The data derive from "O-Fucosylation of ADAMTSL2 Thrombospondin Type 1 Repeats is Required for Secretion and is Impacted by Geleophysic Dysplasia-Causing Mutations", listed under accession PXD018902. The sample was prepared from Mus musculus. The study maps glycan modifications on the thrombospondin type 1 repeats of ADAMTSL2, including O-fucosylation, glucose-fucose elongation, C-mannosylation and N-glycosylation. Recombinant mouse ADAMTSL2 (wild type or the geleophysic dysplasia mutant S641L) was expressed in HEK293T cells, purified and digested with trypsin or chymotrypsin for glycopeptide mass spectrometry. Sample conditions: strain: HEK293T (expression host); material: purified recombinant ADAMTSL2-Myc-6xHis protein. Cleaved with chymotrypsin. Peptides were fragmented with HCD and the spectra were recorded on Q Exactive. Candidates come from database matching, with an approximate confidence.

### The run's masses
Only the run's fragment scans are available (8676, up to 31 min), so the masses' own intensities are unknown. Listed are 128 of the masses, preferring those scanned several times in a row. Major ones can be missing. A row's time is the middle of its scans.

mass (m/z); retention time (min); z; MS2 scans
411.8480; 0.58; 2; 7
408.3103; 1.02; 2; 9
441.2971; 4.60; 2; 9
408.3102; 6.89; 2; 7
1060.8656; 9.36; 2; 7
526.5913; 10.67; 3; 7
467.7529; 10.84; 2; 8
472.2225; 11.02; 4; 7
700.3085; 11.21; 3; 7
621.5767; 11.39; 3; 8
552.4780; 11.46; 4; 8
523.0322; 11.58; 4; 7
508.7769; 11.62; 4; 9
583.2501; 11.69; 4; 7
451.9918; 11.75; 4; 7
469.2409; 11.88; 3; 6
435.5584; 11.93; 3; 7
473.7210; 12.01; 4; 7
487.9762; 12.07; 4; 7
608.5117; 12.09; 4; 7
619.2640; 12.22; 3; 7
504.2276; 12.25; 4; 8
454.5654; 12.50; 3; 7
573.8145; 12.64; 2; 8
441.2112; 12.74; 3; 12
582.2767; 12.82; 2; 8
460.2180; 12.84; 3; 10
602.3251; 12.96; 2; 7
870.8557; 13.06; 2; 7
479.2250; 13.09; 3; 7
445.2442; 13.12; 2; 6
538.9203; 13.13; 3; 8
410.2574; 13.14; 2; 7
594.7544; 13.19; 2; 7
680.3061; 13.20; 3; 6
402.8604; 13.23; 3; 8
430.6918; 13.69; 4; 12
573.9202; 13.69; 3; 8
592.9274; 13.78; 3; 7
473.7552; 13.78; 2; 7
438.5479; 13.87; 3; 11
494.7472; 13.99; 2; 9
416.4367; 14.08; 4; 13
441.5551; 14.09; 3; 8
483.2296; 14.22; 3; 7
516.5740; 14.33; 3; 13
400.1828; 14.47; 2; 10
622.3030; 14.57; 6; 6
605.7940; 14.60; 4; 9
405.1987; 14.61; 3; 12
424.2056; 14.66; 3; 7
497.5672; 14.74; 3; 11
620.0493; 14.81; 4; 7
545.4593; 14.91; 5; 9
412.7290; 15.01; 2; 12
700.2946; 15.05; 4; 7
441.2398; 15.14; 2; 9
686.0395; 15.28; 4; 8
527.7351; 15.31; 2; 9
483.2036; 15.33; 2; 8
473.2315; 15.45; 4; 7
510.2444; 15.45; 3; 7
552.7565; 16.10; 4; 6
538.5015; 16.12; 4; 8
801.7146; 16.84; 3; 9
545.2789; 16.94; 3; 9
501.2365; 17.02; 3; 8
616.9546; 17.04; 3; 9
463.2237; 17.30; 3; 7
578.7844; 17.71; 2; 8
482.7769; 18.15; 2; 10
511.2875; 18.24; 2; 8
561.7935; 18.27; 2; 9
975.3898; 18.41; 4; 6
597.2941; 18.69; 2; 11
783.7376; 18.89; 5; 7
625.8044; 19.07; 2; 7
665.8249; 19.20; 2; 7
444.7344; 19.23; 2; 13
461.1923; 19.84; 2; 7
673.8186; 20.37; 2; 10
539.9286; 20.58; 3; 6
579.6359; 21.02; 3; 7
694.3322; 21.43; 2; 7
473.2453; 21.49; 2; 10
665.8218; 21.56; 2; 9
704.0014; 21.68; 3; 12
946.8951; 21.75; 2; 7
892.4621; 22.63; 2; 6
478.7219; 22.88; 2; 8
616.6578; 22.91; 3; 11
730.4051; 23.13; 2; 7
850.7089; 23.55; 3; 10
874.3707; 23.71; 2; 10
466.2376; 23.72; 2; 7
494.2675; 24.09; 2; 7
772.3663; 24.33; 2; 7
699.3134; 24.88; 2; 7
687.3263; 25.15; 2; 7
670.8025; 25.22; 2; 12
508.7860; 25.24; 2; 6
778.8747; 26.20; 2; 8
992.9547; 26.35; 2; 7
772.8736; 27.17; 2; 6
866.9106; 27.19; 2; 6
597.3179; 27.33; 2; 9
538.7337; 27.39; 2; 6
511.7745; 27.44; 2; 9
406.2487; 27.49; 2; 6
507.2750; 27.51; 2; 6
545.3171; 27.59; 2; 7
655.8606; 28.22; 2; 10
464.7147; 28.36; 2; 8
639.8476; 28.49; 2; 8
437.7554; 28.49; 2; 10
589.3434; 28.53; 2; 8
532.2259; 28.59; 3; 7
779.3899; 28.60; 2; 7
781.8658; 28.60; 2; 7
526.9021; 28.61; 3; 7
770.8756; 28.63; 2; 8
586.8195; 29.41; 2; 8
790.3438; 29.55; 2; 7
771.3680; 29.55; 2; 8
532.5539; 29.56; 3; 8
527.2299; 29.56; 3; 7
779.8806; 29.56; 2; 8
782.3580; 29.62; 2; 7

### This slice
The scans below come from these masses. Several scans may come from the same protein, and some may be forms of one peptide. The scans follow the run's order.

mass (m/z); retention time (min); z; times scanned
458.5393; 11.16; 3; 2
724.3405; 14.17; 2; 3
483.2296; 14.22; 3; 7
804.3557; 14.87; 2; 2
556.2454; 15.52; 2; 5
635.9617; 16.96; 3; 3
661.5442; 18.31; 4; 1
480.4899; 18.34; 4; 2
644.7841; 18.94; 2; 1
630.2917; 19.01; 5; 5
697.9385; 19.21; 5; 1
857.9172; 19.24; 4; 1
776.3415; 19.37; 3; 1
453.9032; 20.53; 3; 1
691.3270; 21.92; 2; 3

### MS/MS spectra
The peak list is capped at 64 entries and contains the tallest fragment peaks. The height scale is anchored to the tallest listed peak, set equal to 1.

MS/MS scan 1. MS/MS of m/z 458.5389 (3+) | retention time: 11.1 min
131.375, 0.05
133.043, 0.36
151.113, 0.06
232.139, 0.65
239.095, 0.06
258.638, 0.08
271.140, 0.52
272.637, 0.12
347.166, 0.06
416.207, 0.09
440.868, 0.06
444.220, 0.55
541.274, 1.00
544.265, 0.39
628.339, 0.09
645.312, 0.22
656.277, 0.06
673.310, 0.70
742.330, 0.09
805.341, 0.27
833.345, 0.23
Putative peptide: C[Carbamidomethyl]RVQEC[Carbamidomethyl]PPDGR (confidence 0.99)
From: ADAMTS-like protein 2 (Adamtsl2, Q7TSK7)
Fragment assignments: [(541.274, "y5"), (673.310, "b5"), (232.139, "y2"), (444.220, "y4"), (271.140, "y5^2+"), (544.265, "b4"), (133.043, "a1"), (805.341, "a6"), (833.345, "b6"), (645.312, "a5"), (272.637, "b4^2+"), (416.207, "b3"), (656.277, "b5-17"), (347.166, "y3")]

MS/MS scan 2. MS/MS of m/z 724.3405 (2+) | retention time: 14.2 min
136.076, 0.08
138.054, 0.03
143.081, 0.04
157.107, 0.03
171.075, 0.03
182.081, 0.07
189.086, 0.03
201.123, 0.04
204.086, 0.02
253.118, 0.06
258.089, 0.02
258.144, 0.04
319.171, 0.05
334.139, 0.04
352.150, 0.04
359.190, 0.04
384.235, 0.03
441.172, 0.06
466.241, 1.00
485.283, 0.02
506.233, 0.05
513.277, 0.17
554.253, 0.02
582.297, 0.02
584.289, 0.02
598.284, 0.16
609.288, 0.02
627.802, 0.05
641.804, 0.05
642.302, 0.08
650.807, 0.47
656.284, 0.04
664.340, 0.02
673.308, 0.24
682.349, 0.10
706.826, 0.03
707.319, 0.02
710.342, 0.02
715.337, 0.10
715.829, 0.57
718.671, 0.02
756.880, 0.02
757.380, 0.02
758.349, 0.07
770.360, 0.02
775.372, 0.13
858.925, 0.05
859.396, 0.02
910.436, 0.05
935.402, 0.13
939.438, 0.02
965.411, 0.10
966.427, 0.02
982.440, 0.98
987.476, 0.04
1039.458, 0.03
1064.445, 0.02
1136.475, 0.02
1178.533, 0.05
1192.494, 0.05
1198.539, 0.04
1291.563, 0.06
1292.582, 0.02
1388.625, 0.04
Putative peptide: RVQEC[Carbamidomethyl]PPDGRSF (confidence 0.99)
From: ADAMTS-like protein 2 (Adamtsl2, Q7TSK7)
Fragment assignments: [(466.241, "y4"), (982.440, "b8"), (715.829, "p-17^2+"), (673.308, "b5"), (513.277, "b4"), (598.284, "b10^2+"), (775.372, "y7"), (935.402, "y8"), (715.337, "p-18^2+"), (965.411, "b8-17"), (758.349, "y7-17"), (253.118, "y2"), (1291.563, "y11"), (1192.494, "y10"), (1178.533, "b10-17"), (641.804, "b11^2+"), (656.284, "b5-17"), (1039.458, "b9"), (384.235, "b3"), (770.360, "b6"), (485.283, "a4"), (1064.445, "y9"), (258.089, "C[Carbamidomethyl]P internal")]

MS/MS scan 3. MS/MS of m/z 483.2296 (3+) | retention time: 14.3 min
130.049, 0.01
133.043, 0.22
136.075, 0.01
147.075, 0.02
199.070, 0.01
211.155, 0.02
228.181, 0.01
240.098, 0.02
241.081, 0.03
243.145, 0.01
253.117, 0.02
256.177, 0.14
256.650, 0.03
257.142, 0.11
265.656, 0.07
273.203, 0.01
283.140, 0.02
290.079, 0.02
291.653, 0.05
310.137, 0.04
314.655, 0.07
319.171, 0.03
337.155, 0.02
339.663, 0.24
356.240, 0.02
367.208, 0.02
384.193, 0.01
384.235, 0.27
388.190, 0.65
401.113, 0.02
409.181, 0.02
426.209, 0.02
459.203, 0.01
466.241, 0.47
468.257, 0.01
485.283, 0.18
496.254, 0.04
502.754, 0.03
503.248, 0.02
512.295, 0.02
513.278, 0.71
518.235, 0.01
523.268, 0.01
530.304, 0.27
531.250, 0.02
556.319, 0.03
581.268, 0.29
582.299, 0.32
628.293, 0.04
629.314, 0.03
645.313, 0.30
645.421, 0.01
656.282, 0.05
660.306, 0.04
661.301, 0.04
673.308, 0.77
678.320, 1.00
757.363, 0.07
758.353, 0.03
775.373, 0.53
Same neutral mass as scan 2, at another charge and at about the same time. Shared peaks include scan 2's b3, b4, b5, y2, y4 and y7.
Putative peptide: RVQEC[Carbamidomethyl]PPDGRSF (confidence 0.99)
From: ADAMTS-like protein 2 (Adamtsl2, Q7TSK7)
Fragment assignments: [(678.320, "y6"), (673.308, "b5"), (513.278, "b4"), (388.190, "y7^2+"), (775.373, "y7"), (466.241, "y4"), (645.313, "a5"), (581.268, "y5"), (384.235, "b3"), (339.663, "y6^2+"), (133.043, "immonium C(cam)"), (485.283, "a4"), (256.177, "b2"), (257.142, "b4^2+"), (757.363, "y7-18"), (656.282, "b5-17"), (496.254, "b4-17"), (660.306, "y6-18"), (310.137, "PPD internal"), (758.353, "y7-17"), (356.240, "a3"), (426.209, "PDGR internal"), (367.208, "b3-17"), (253.117, "y2"), (337.155, "b5^2+"), (290.079, "EC[Carbamidomethyl] internal"), (228.181, "a2"), (459.203, "y8-18^2+")]

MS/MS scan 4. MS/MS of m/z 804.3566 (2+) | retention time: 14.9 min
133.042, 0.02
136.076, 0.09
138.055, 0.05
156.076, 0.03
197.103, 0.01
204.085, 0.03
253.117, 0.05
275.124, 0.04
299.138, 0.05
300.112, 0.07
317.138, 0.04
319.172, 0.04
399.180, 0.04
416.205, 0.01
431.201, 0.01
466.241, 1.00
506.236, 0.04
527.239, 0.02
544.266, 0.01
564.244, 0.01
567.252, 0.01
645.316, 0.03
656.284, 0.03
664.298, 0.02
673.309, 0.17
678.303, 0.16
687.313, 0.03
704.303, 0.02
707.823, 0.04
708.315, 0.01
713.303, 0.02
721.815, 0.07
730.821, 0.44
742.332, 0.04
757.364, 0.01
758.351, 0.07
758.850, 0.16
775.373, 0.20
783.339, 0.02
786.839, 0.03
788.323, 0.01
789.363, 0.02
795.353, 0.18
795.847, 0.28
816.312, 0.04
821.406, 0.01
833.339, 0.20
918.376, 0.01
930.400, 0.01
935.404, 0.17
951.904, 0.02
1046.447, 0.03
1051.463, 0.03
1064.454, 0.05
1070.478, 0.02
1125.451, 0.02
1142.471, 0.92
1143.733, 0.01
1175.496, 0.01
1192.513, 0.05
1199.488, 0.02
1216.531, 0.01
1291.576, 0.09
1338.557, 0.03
Against scan 3, this peptide measures about 160.03 Da heavier. Shared peaks include scan 3's y2, y4 and y7. Moved by the same mass: that scan's b2 to 416.205 (b3 here), b3 to 544.266 (b4 here), b4 to 673.309 (b5 here), b5 to 833.339 (b6 here).
Putative peptide: C[Carbamidomethyl]RVQEC[Carbamidomethyl]PPDGRSF (confidence 0.99)
From: ADAMTS-like protein 2 (Adamtsl2, Q7TSK7)
Fragment assignments: [(466.241, "y4"), (1142.471, "b9"), (795.847, "p-17^2+"), (775.373, "y7"), (833.339, "b6"), (795.353, "p-18^2+"), (673.309, "b5"), (935.404, "y8"), (678.303, "b11^2+"), (1291.576, "y11"), (300.112, "b2-17"), (758.351, "y7-17"), (721.815, "b12^2+"), (1192.513, "y10"), (253.117, "y2"), (1064.454, "y9"), (399.180, "b3-17"), (816.312, "b6-17"), (317.138, "b2"), (1046.447, "y9-18"), (645.316, "a5"), (656.284, "b5-17"), (1338.557, "b11-17"), (713.303, "b12-17^2+"), (1125.451, "b9-17"), (133.042, "a1"), (527.239, "b4-17"), (1199.488, "b10"), (416.205, "b3"), (930.400, "b7"), (918.376, "y8-17"), (544.266, "b4"), (564.244, "y5-17"), (757.364, "y7-18")]

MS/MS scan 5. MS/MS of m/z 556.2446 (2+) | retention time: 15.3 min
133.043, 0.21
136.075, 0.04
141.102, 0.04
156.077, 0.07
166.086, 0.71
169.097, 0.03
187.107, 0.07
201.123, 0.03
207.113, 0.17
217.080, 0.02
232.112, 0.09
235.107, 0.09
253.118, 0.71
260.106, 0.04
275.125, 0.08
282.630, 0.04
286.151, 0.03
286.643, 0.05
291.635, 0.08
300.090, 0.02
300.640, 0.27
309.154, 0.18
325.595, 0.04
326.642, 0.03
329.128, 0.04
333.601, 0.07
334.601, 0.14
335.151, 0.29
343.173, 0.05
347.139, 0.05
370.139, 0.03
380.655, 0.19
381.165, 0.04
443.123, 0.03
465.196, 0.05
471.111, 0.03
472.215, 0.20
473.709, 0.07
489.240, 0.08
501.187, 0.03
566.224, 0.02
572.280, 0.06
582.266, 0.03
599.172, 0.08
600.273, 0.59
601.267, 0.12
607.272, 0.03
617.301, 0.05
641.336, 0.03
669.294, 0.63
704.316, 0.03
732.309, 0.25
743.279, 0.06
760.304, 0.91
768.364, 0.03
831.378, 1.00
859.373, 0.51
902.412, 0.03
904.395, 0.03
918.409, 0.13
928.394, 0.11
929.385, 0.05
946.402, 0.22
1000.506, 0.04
Putative peptide: [Carbamidomethyl]-REEQC[Carbamidomethyl]VSF (confidence 0.65); or RE[Carbamidomethyl]EQC[Carbamidomethyl]VSF (confidence 0.05)
The fragments leave the site open.
From: ADAMTS-like protein 2 (Adamtsl2, Q7TSK7), if the peptide is right
Fragment assignments, taking the likeliest candidate: [(831.378, "a6"), (760.304, "b5"), (253.118, "y2"), (166.086, "y1"), (600.273, "b4"), (859.373, "b6"), (300.640, "b4^2+"), (732.309, "a5"), (946.402, "b7"), (133.043, "immonium C(cam)"), (472.215, "b3"), (380.655, "b5^2+"), (918.409, "a7"), (928.394, "b7-18"), (235.107, "y2-18"), (232.112, "C[Carbamidomethyl]V-28 internal"), (291.635, "b4-18^2+"), (473.709, "b7^2+"), (187.107, "VS internal"), (743.279, "b5-17"), (572.280, "a4"), (929.385, "b7-17"), (347.139, "C[Carbamidomethyl]VS internal"), (465.196, "b7-17^2+"), (343.173, "b2"), (260.106, "C[Carbamidomethyl]V internal"), (329.128, "C[Carbamidomethyl]VS-18 internal"), (582.266, "b4-18"), (169.097, "VS-18 internal")]

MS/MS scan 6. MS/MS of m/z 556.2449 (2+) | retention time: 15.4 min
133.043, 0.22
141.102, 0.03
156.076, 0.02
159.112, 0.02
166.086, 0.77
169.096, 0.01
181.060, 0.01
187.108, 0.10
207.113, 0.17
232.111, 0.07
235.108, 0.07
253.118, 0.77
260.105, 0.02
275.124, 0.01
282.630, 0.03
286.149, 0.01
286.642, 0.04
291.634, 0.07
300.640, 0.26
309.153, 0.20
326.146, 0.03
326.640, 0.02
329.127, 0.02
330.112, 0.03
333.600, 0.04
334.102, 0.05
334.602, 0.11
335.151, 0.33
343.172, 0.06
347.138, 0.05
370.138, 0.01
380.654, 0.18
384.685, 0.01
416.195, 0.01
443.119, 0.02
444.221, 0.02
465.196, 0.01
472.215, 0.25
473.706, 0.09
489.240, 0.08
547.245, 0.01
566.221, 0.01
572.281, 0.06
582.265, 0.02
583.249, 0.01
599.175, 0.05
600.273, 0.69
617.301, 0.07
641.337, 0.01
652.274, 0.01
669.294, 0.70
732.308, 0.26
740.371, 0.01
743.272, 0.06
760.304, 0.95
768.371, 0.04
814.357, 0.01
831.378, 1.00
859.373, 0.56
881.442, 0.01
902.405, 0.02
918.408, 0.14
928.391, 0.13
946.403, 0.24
Putative peptide: [Carbamidomethyl]-REEQC[Carbamidomethyl]VSF (confidence 0.65); or RE[Carbamidomethyl]EQC[Carbamidomethyl]VSF (confidence 0.05)
The fragments leave the site open.
From: ADAMTS-like protein 2 (Adamtsl2, Q7TSK7), if the peptide is right
Fragment assignments, taking the likeliest candidate: [(831.378, "a6"), (760.304, "b5"), (166.086, "y1"), (253.118, "y2"), (600.273, "b4"), (859.373, "b6"), (732.308, "a5"), (300.640, "b4^2+"), (472.215, "b3"), (946.403, "b7"), (133.043, "immonium C(cam)"), (380.654, "b5^2+"), (918.408, "a7"), (928.391, "b7-18"), (187.108, "VS internal"), (473.706, "b7^2+"), (291.634, "b4-18^2+"), (235.108, "y2-18"), (232.111, "C[Carbamidomethyl]V-28 internal"), (743.272, "b5-17"), (343.172, "b2"), (572.281, "a4"), (347.138, "C[Carbamidomethyl]VS internal"), (326.146, "b2-17"), (329.127, "C[Carbamidomethyl]VS-18 internal"), (582.265, "b4-18"), (260.105, "C[Carbamidomethyl]V internal"), (159.112, "VS-28 internal"), (444.221, "a3"), (583.249, "b4-17"), (465.196, "b7-17^2+"), (169.096, "VS-18 internal"), (547.245, "p-18^2+")]

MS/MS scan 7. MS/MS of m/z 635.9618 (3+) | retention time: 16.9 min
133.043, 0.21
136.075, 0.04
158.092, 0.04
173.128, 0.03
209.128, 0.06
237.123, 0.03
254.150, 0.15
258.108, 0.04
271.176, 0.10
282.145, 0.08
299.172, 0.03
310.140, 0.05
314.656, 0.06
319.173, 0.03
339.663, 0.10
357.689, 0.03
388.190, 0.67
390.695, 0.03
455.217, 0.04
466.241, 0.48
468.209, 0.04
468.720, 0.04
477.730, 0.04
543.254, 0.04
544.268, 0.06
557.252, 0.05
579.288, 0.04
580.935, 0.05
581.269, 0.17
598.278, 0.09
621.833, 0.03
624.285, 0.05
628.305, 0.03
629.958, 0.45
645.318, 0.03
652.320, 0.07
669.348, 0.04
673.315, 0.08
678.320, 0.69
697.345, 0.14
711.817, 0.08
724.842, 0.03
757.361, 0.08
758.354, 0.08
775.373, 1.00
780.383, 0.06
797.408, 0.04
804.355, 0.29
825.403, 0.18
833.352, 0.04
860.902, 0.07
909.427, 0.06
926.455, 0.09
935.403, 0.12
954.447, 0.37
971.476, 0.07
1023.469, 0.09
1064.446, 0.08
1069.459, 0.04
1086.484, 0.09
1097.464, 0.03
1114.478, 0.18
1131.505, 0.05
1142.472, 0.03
Putative peptide: [Carbamidomethyl]-QLC[Carbamidomethyl]RVQEC[Carbamidomethyl]PPDGRSF (confidence 0.45)
From: ADAMTS-like protein 2 (Adamtsl2, Q7TSK7), if the peptide is right
Fragment assignments: [(775.373, "y7"), (678.320, "y6"), (388.190, "y7^2+"), (466.241, "y4"), (629.958, "p-18^3+"), (954.447, "b7-17"), (804.355, "y13^2+"), (133.043, "immonium C(cam)"), (825.403, "b6-17"), (1114.478, "b8-17"), (581.269, "y5"), (697.345, "b5-17"), (935.403, "y8"), (339.663, "y6^2+"), (271.176, "a2"), (598.278, "b4-17"), (758.354, "y7-17"), (282.145, "b2-17"), (711.817, "b11-18^2+"), (1064.446, "y9"), (757.361, "y7-18"), (971.476, "b7"), (860.902, "y14^2+"), (544.268, "C[Carbamidomethyl]RVQ internal"), (557.252, "b8-18^2+"), (1131.505, "b8"), (310.140, "PPD internal"), (477.730, "b7-17^2+"), (158.092, "a1"), (468.209, "y8^2+"), (258.108, "QE internal"), (299.172, "b2"), (357.689, "b5^2+")]

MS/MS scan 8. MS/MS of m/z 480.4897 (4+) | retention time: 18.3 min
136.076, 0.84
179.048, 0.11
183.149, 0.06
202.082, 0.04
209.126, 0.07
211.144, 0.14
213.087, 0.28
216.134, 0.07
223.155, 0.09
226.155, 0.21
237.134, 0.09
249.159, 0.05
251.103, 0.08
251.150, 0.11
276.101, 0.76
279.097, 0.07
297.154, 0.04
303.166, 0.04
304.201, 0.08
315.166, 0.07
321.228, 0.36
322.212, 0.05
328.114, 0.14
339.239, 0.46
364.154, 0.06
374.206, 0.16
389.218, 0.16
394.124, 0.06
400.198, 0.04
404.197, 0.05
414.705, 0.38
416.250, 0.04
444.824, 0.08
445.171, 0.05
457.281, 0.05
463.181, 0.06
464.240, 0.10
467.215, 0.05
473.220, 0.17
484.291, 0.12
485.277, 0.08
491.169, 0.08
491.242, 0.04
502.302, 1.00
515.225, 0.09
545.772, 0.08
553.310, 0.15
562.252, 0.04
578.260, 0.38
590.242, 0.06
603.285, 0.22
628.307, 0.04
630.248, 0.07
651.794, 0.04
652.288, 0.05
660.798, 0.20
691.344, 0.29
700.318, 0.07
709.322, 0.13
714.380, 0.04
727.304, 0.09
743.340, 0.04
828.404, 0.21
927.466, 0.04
Putative peptide: KPLYPDDYVHISSKPC[Carbamidomethyl] (confidence 0.99)
From: ADAMTS-like protein 2 (Adamtsl2, Q7TSK7)
Fragment assignments: [(502.302, "b4"), (136.076, "immonium Y"), (276.101, "y2"), (339.239, "b3"), (578.260, "y5"), (414.705, "y7^2+"), (321.228, "b3-18"), (691.344, "y6"), (213.087, "PD internal"), (603.285, "y10^2+"), (828.404, "y7"), (226.155, "b2"), (660.798, "y11^2+"), (473.220, "y12^3+"), (374.206, "PLY internal"), (211.144, "PL internal"), (328.114, "PDD internal"), (709.322, "y12^2+"), (484.291, "b4-18"), (251.150, "HI internal"), (179.048, "y1"), (464.240, "y8^2+"), (727.304, "PDDYVH internal"), (223.155, "HI-28 internal"), (515.225, "DYVH internal"), (237.134, "VH internal"), (545.772, "y9^2+"), (251.103, "DY-28 internal"), (485.277, "b4-17"), (700.318, "y12-18^2+"), (279.097, "DY internal"), (216.134, "SK internal"), (209.126, "b2-17"), (394.124, "DDY internal"), (590.242, "PDDYV internal"), (183.149, "PL-28 internal"), (404.197, "y3"), (322.212, "b3-17"), (652.288, "y11-17^2+"), (303.166, "SSK internal"), (927.466, "y8"), (416.250, "ISSK internal"), (651.794, "y11-18^2+"), (400.198, "YVH internal"), (714.380, "b6")]

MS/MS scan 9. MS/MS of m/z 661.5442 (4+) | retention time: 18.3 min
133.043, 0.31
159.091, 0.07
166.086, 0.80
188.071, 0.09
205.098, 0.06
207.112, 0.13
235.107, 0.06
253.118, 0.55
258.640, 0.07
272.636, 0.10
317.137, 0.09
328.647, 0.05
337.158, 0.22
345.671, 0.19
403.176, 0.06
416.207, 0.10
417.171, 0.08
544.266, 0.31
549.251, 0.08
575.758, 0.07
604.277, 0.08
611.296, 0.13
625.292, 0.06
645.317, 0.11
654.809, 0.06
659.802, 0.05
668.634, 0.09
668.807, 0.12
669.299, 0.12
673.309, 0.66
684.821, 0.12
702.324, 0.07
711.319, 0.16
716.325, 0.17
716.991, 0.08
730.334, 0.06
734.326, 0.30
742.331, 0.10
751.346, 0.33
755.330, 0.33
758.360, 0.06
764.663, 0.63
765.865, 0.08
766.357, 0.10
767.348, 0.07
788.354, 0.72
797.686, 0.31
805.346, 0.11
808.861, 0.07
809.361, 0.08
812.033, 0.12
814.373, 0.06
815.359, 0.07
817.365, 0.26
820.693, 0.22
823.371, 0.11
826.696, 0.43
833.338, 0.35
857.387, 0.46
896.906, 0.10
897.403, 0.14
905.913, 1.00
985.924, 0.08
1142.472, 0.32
Relative to scan 4, this peptide measures about 1035.45 Da heavier. Shared peaks include scan 4's b2, b3, b4, b5, b6, b9 and y2.
Putative peptide: C[Carbamidomethyl]RVQEC[Carbamidomethyl]PPDGRSFREEQC[Carbamidomethyl]VSF (confidence 0.99)
From: ADAMTS-like protein 2 (Adamtsl2, Q7TSK7)
Fragment assignments: [(905.913, "y15^2+"), (166.086, "y1"), (673.309, "b5"), (764.663, "b18^3+"), (253.118, "y2"), (857.387, "y14^2+"), (826.696, "b20^3+"), (833.338, "b6"), (751.346, "y12^2+"), (1142.472, "b9"), (797.686, "b19^3+"), (544.266, "b4"), (133.043, "a1"), (337.158, "b5^2+"), (711.319, "b17^3+"), (897.403, "y15-17^2+"), (669.299, "b11-18^2+"), (805.346, "a6"), (645.317, "a5"), (416.207, "b3"), (896.906, "y15-18^2+"), (272.636, "b4^2+"), (317.137, "b2"), (668.634, "b16^3+"), (809.361, "y13^2+ isotope"), (985.924, "y16^2+"), (417.171, "b6^2+"), (604.277, "y15^3+"), (808.861, "y13^2+"), (235.107, "y2-18"), (328.647, "b5-17^2+")]

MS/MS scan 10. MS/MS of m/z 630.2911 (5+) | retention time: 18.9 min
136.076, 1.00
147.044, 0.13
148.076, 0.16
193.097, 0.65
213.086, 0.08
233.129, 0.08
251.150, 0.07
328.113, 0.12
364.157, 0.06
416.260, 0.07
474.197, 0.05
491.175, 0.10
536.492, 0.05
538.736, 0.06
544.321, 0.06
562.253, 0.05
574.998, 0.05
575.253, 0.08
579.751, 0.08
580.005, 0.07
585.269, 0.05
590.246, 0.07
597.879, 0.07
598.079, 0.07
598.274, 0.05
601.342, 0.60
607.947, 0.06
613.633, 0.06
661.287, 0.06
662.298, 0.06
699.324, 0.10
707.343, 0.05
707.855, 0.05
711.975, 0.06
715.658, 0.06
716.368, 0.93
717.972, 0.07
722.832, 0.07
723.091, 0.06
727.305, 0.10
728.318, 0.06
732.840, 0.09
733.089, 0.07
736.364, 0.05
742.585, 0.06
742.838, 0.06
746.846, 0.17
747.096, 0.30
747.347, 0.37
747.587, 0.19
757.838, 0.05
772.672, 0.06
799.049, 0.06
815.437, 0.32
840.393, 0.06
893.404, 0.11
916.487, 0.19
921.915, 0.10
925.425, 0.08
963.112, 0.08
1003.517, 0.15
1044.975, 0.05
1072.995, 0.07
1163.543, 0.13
Putative peptide: YPDDYVHISSK[Carbamidomethyl]PC[Carbamidomethyl]DLHC[Carbamidomethyl]STVDGQRQL (confidence 0.30); or YPDDYVHISSKPC[Carbamidomethyl]DLH[Carbamidomethyl]C[Carbamidomethyl]STVDGQRQL (confidence 0.10); or YPDDYVHISSKPC[Carbamidomethyl]D[Carbamidomethyl]LHC[Carbamidomethyl]STVDGQRQL (confidence 0.10); or YPDDYVH[Carbamidomethyl]ISSKPC[Carbamidomethyl]DLHC[Carbamidomethyl]STVDGQRQL (confidence 0.10)
The fragments leave the site open.
From: ADAMTS-like protein 2 (Adamtsl2, Q7TSK7), if the peptide is right
Fragment assignments, taking the likeliest candidate: [(136.076, "immonium Y"), (716.368, "y6"), (601.342, "y5"), (815.437, "y7"), (916.487, "y8"), (1003.517, "y9"), (1163.543, "y10"), (328.113, "PDD internal"), (893.404, "y15^2+"), (727.305, "PDDYVH internal"), (491.175, "b4"), (233.129, "a2"), (213.086, "PD internal"), (963.112, "y24^3+"), (590.246, "PDDYV internal"), (251.150, "HI internal"), (1072.995, "y18^2+"), (416.260, "y3"), (799.049, "y20^3+"), (662.298, "b16^3+"), (715.658, "y18^3+"), (544.321, "y4"), (707.343, "y12^2+")]

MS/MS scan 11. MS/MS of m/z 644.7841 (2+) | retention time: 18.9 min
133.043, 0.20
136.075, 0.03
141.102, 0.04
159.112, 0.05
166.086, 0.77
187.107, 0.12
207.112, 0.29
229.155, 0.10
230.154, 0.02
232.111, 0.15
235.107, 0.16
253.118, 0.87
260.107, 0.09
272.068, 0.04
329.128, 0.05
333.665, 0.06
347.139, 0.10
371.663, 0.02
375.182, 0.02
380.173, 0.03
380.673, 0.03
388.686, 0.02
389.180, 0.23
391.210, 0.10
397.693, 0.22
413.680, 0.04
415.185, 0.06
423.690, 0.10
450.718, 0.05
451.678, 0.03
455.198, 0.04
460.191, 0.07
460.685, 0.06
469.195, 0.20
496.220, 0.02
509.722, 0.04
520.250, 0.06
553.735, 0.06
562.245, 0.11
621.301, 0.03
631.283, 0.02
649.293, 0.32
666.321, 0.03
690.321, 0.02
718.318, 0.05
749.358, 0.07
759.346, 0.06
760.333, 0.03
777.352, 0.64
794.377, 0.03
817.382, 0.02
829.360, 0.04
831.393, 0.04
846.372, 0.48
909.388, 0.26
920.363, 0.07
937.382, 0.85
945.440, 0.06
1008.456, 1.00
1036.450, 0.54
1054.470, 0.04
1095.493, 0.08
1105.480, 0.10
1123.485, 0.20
Putative peptide: SFREEQC[Carbamidomethyl]VSF (confidence 0.99)
From: ADAMTS-like protein 2 (Adamtsl2, Q7TSK7)
Fragment assignments: [(1008.456, "a8"), (253.118, "y2"), (937.382, "b7"), (166.086, "y1"), (777.352, "b6"), (1036.450, "b8"), (649.293, "b5"), (207.112, "a2"), (909.388, "a7"), (389.180, "b6^2+"), (1123.485, "b9"), (133.043, "immonium C(cam)"), (469.195, "b7^2+"), (235.107, "b2"), (232.111, "C[Carbamidomethyl]V-28 internal"), (187.107, "VS internal"), (562.245, "b9^2+"), (391.210, "b3"), (347.139, "C[Carbamidomethyl]VS internal"), (1105.480, "b9-18"), (260.107, "C[Carbamidomethyl]V internal"), (1095.493, "a9"), (460.191, "b7-18^2+"), (920.363, "b7-17"), (749.358, "a6"), (460.685, "b7-17^2+"), (759.346, "b6-18"), (520.250, "b4"), (553.735, "b9-17^2+"), (159.112, "VS-28 internal"), (329.128, "C[Carbamidomethyl]VS-18 internal"), (1054.470, "y8"), (509.722, "b8-18^2+"), (621.301, "a5"), (380.173, "b6-18^2+"), (631.283, "b5-18")]

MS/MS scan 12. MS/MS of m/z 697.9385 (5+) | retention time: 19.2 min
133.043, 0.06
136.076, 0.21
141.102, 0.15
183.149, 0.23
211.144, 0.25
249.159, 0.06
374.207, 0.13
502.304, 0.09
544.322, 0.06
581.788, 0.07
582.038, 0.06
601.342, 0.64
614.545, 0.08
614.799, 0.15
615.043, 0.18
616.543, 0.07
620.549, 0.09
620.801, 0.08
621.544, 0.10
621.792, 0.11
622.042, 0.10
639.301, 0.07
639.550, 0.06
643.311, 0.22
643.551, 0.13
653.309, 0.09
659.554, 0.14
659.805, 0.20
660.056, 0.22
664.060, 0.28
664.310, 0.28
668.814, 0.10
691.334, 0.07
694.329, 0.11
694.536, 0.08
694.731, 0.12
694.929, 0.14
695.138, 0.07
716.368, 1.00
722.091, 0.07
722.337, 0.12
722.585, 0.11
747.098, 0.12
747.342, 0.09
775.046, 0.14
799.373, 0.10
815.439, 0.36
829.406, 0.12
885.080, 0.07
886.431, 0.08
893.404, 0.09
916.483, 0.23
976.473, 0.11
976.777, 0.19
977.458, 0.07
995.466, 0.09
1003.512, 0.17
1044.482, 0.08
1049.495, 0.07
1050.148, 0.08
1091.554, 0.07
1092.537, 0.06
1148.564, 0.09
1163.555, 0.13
Putative peptide: no reliable match

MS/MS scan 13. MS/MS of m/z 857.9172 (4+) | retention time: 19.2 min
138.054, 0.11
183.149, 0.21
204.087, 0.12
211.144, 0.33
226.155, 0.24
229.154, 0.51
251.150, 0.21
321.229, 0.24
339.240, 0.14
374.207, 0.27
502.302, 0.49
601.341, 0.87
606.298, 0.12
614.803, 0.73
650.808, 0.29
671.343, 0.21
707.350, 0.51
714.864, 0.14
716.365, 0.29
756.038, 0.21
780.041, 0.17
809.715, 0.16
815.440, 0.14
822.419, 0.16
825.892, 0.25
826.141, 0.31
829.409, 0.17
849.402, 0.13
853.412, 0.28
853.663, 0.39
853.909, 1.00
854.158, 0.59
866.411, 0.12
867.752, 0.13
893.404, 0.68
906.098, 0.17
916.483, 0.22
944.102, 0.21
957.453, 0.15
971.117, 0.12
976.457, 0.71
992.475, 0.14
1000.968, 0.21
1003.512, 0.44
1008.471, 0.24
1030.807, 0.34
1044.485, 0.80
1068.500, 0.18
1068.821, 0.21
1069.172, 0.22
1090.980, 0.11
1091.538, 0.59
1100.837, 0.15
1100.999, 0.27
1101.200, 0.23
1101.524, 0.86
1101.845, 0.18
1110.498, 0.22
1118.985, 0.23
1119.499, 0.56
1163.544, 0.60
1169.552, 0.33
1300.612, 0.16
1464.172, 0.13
Compared with scan 8, the neutral mass is about 1509.71 Da heavier. Shared peaks include that scan's b2, b3 and b4. Shifted by that mass, divided by the ion's charge: scan 8's y7^2+ to 1169.552 (y20^2+ here), y12^2+ to 1464.172 (y25^2+ here), y12^3+ to 976.457 (y25^3+ here).
Putative peptide: KPLYPDDYVHISSKPC[Carbamidomethyl]DLHC[Carbamidomethyl]STVDGQRQL (confidence 0.99)
From: ADAMTS-like protein 2 (Adamtsl2, Q7TSK7)
Fragment assignments: [(853.909, "p-17^4+ isotope"), (601.341, "y5"), (1044.485, "y18^2+"), (614.803, "b10^2+"), (976.457, "y25^3+"), (893.404, "y15^2+"), (1163.544, "y10"), (854.158, "p-17^4+ 2nd isotope"), (1091.538, "b9"), (707.350, "y12^2+"), (502.302, "b4"), (1003.512, "y9"), (853.663, "p-17^4+"), (1030.807, "y26^3+"), (1169.552, "y20^2+"), (211.144, "PL internal"), (826.141, "y28^4+ isotope"), (716.365, "y6"), (650.808, "y11^2+"), (853.412, "p-18^4+"), (374.207, "PLY internal"), (825.892, "y28^4+"), (1008.471, "b17^2+"), (321.229, "b3-18"), (226.155, "b2"), (916.483, "y8"), (1000.968, "y17^2+"), (671.343, "b11^2+"), (183.149, "PL-28 internal"), (944.102, "y24^3+"), (756.038, "b19^3+"), (251.150, "HI internal"), (1068.500, "y27^3+"), (829.409, "b7"), (780.041, "y20^3+"), (822.419, "b14^2+"), (1300.612, "y11"), (1100.837, "y28^3+"), (957.453, "y16^2+"), (992.475, "b8"), (815.440, "y7"), (714.864, "b12^2+"), (339.240, "b3"), (1464.172, "y25^2+"), (606.298, "b10-17^2+")]

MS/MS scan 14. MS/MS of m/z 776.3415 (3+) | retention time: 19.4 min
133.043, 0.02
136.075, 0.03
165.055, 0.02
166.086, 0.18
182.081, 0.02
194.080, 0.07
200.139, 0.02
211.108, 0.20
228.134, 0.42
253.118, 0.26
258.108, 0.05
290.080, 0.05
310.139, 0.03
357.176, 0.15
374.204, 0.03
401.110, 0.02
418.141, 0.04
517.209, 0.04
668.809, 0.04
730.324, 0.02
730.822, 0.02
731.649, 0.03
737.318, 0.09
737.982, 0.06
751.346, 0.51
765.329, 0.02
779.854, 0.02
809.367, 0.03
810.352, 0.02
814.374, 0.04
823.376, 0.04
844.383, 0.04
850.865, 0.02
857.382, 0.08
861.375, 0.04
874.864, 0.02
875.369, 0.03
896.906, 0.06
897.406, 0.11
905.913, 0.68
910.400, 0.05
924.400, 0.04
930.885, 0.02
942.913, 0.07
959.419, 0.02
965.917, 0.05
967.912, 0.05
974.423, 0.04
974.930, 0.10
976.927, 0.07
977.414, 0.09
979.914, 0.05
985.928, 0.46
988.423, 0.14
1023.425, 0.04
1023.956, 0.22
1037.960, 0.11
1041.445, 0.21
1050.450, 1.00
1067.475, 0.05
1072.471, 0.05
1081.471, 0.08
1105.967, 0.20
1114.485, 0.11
Compared with scan 9, this peptide measures about 316.15 Da lighter. The peaks in common include scan 9's y1, y2, y12^2+, y14^2+, y15^2+ and y16^2+.
Putative peptide: VQEC[Carbamidomethyl]PPDGRSFREEQC[Carbamidomethyl]VSF (confidence 0.99)
From: ADAMTS-like protein 2 (Adamtsl2, Q7TSK7)
Fragment assignments: [(1050.450, "y17^2+"), (905.913, "y15^2+"), (751.346, "y12^2+"), (985.928, "y16^2+"), (228.134, "b2"), (253.118, "y2"), (1041.445, "y17-18^2+"), (211.108, "b2-17"), (1105.967, "y18-17^2+"), (166.086, "y1"), (357.176, "b3"), (988.423, "b16^2+"), (897.406, "y15-17^2+"), (1114.485, "y18^2+"), (1037.960, "b17^2+"), (977.414, "y16-17^2+"), (1081.471, "b18^2+"), (857.382, "y14^2+"), (976.927, "y16-18^2+"), (896.906, "y15-18^2+"), (979.914, "b16-17^2+"), (258.108, "QE internal"), (1072.471, "b18-18^2+"), (290.080, "EC[Carbamidomethyl] internal"), (517.209, "b4"), (418.141, "QEC[Carbamidomethyl] internal"), (844.383, "b14^2+"), (310.139, "PPD internal"), (779.854, "b13^2+"), (133.043, "immonium C(cam)"), (200.139, "a2")]

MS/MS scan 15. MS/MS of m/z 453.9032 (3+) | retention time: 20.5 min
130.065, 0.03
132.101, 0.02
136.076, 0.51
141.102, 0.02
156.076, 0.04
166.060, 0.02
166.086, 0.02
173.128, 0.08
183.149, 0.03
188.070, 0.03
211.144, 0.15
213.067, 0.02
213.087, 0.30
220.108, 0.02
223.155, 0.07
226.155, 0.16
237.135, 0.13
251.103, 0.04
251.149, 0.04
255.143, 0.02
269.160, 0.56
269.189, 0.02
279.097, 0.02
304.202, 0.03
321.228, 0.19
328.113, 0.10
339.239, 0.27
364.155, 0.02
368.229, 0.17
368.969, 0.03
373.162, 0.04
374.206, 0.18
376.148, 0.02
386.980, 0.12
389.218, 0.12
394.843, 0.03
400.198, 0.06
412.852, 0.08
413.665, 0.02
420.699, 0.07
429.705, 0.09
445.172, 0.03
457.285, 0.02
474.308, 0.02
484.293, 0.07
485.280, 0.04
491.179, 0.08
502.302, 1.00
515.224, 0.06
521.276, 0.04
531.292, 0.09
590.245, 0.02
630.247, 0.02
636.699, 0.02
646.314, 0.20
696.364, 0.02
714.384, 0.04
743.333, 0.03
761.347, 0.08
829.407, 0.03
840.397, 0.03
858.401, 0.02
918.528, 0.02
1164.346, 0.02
Compared with scan 8, this peptide measures about 559.24 Da lighter. Shared peaks include scan 8's b2, b3, b4 and b6. Moved by the same mass, divided by the ion's charge: scan 8's y6 to 132.101 (y1 here), y7 to 269.160 (y2 here), y8 to 368.229 (y3 here), y12^2+ to 429.705 (y7^2+ here).
Putative peptide: KPLYPDDYVHI (confidence 0.99)
From: ADAMTS-like protein 2 (Adamtsl2, Q7TSK7)
Fragment assignments: [(502.302, "b4"), (269.160, "y2"), (136.076, "immonium Y"), (213.087, "PD internal"), (339.239, "b3"), (646.314, "y5"), (321.228, "b3-18"), (374.206, "PLY internal"), (368.229, "y3"), (226.155, "b2"), (211.144, "PL internal"), (237.135, "VH internal"), (328.113, "PDD internal"), (429.705, "y7^2+"), (531.292, "y4"), (761.347, "y6"), (491.179, "YPDD internal"), (484.293, "b4-18"), (420.699, "y7-18^2+"), (400.198, "YVH internal"), (515.224, "DYVH internal"), (251.103, "DY-28 internal"), (485.280, "b4-17"), (714.384, "b6"), (251.149, "y2-18"), (183.149, "PL-28 internal"), (743.333, "y6-18"), (829.407, "b7"), (840.397, "y7-18"), (474.308, "a4"), (376.148, "YPD internal"), (279.097, "DY internal"), (858.401, "y7"), (590.245, "PDDYV internal"), (696.364, "b6-18"), (132.101, "y1")]

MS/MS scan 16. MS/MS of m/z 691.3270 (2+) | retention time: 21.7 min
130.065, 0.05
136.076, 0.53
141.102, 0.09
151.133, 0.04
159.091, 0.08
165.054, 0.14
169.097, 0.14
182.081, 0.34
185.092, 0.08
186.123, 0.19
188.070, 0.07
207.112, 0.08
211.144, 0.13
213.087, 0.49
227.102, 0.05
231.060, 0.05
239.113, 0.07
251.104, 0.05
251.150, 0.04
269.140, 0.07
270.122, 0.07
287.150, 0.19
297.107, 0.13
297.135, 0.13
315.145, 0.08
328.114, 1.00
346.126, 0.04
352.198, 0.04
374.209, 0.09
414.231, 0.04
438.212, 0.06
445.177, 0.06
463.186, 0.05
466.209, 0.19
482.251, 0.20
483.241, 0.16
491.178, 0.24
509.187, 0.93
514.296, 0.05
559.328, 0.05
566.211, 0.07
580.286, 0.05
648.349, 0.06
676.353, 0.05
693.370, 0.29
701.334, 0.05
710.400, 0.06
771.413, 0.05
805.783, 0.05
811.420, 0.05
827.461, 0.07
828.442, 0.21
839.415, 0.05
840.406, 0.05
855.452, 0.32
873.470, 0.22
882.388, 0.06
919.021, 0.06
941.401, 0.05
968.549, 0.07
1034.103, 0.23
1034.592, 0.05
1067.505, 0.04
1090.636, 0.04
Putative peptide: QWK[Carbamidomethyl]PLYPDDY (confidence 0.90)
From: ADAMTS-like protein 2 (Adamtsl2, Q7TSK7)
Fragment assignments: [(328.114, "PDD internal"), (509.187, "y4"), (136.076, "immonium Y"), (213.087, "PD internal"), (182.081, "y1"), (855.452, "b6-18"), (693.370, "b5-17"), (491.178, "y4-18"), (873.470, "b6"), (482.251, "b3-18"), (287.150, "a2"), (297.107, "y2"), (211.144, "PL internal"), (297.135, "b2-18"), (374.209, "PLY internal"), (315.145, "b2"), (159.091, "immonium W"), (185.092, "PD-28 internal"), (882.388, "y7"), (710.400, "b5"), (580.286, "b4-17"), (559.328, "K[Carbamidomethyl]PLY internal"), (231.060, "DD internal"), (1067.505, "y8")]

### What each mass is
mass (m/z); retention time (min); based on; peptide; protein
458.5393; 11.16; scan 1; C[Carbamidomethyl]RVQEC[Carbamidomethyl]PPDGR; Adamtsl2
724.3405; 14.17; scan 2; RVQEC[Carbamidomethyl]PPDGRSF; Adamtsl2
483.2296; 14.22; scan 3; RVQEC[Carbamidomethyl]PPDGRSF; Adamtsl2
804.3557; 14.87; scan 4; C[Carbamidomethyl]RVQEC[Carbamidomethyl]PPDGRSF; Adamtsl2
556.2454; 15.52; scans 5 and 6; [Carbamidomethyl]-REEQC[Carbamidomethyl]VSF (uncertain); Adamtsl2, if the peptide is right
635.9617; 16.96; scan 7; [Carbamidomethyl]-QLC[Carbamidomethyl]RVQEC[Carbamidomethyl]PPDGRSF (only a guess); Adamtsl2, if the peptide is right
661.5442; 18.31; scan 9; C[Carbamidomethyl]RVQEC[Carbamidomethyl]PPDGRSFREEQC[Carbamidomethyl]VSF; Adamtsl2
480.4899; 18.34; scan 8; KPLYPDDYVHISSKPC[Carbamidomethyl]; Adamtsl2
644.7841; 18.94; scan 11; SFREEQC[Carbamidomethyl]VSF; Adamtsl2
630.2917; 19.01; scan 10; YPDDYVHISSK[Carbamidomethyl]PC[Carbamidomethyl]DLHC[Carbamidomethyl]STVDGQRQL (only a guess); Adamtsl2, if the peptide is right
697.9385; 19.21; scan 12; no label; -
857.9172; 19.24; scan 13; KPLYPDDYVHISSKPC[Carbamidomethyl]DLHC[Carbamidomethyl]STVDGQRQL; Adamtsl2
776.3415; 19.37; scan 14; VQEC[Carbamidomethyl]PPDGRSFREEQC[Carbamidomethyl]VSF; Adamtsl2
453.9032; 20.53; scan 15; KPLYPDDYVHI; Adamtsl2
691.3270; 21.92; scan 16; QWK[Carbamidomethyl]PLYPDDY; Adamtsl2

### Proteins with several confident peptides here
- Scans 1, 2, 3, 4, 8, 9, 11, 13, 14, 15 and 16: 10 peptides of ADAMTS-like protein 2 (Adamtsl2, Q7TSK7). These scans cover residues 100-120 and 131-161 of its 957 residues. Scans 5, 6, 7 and 10 may belong here too.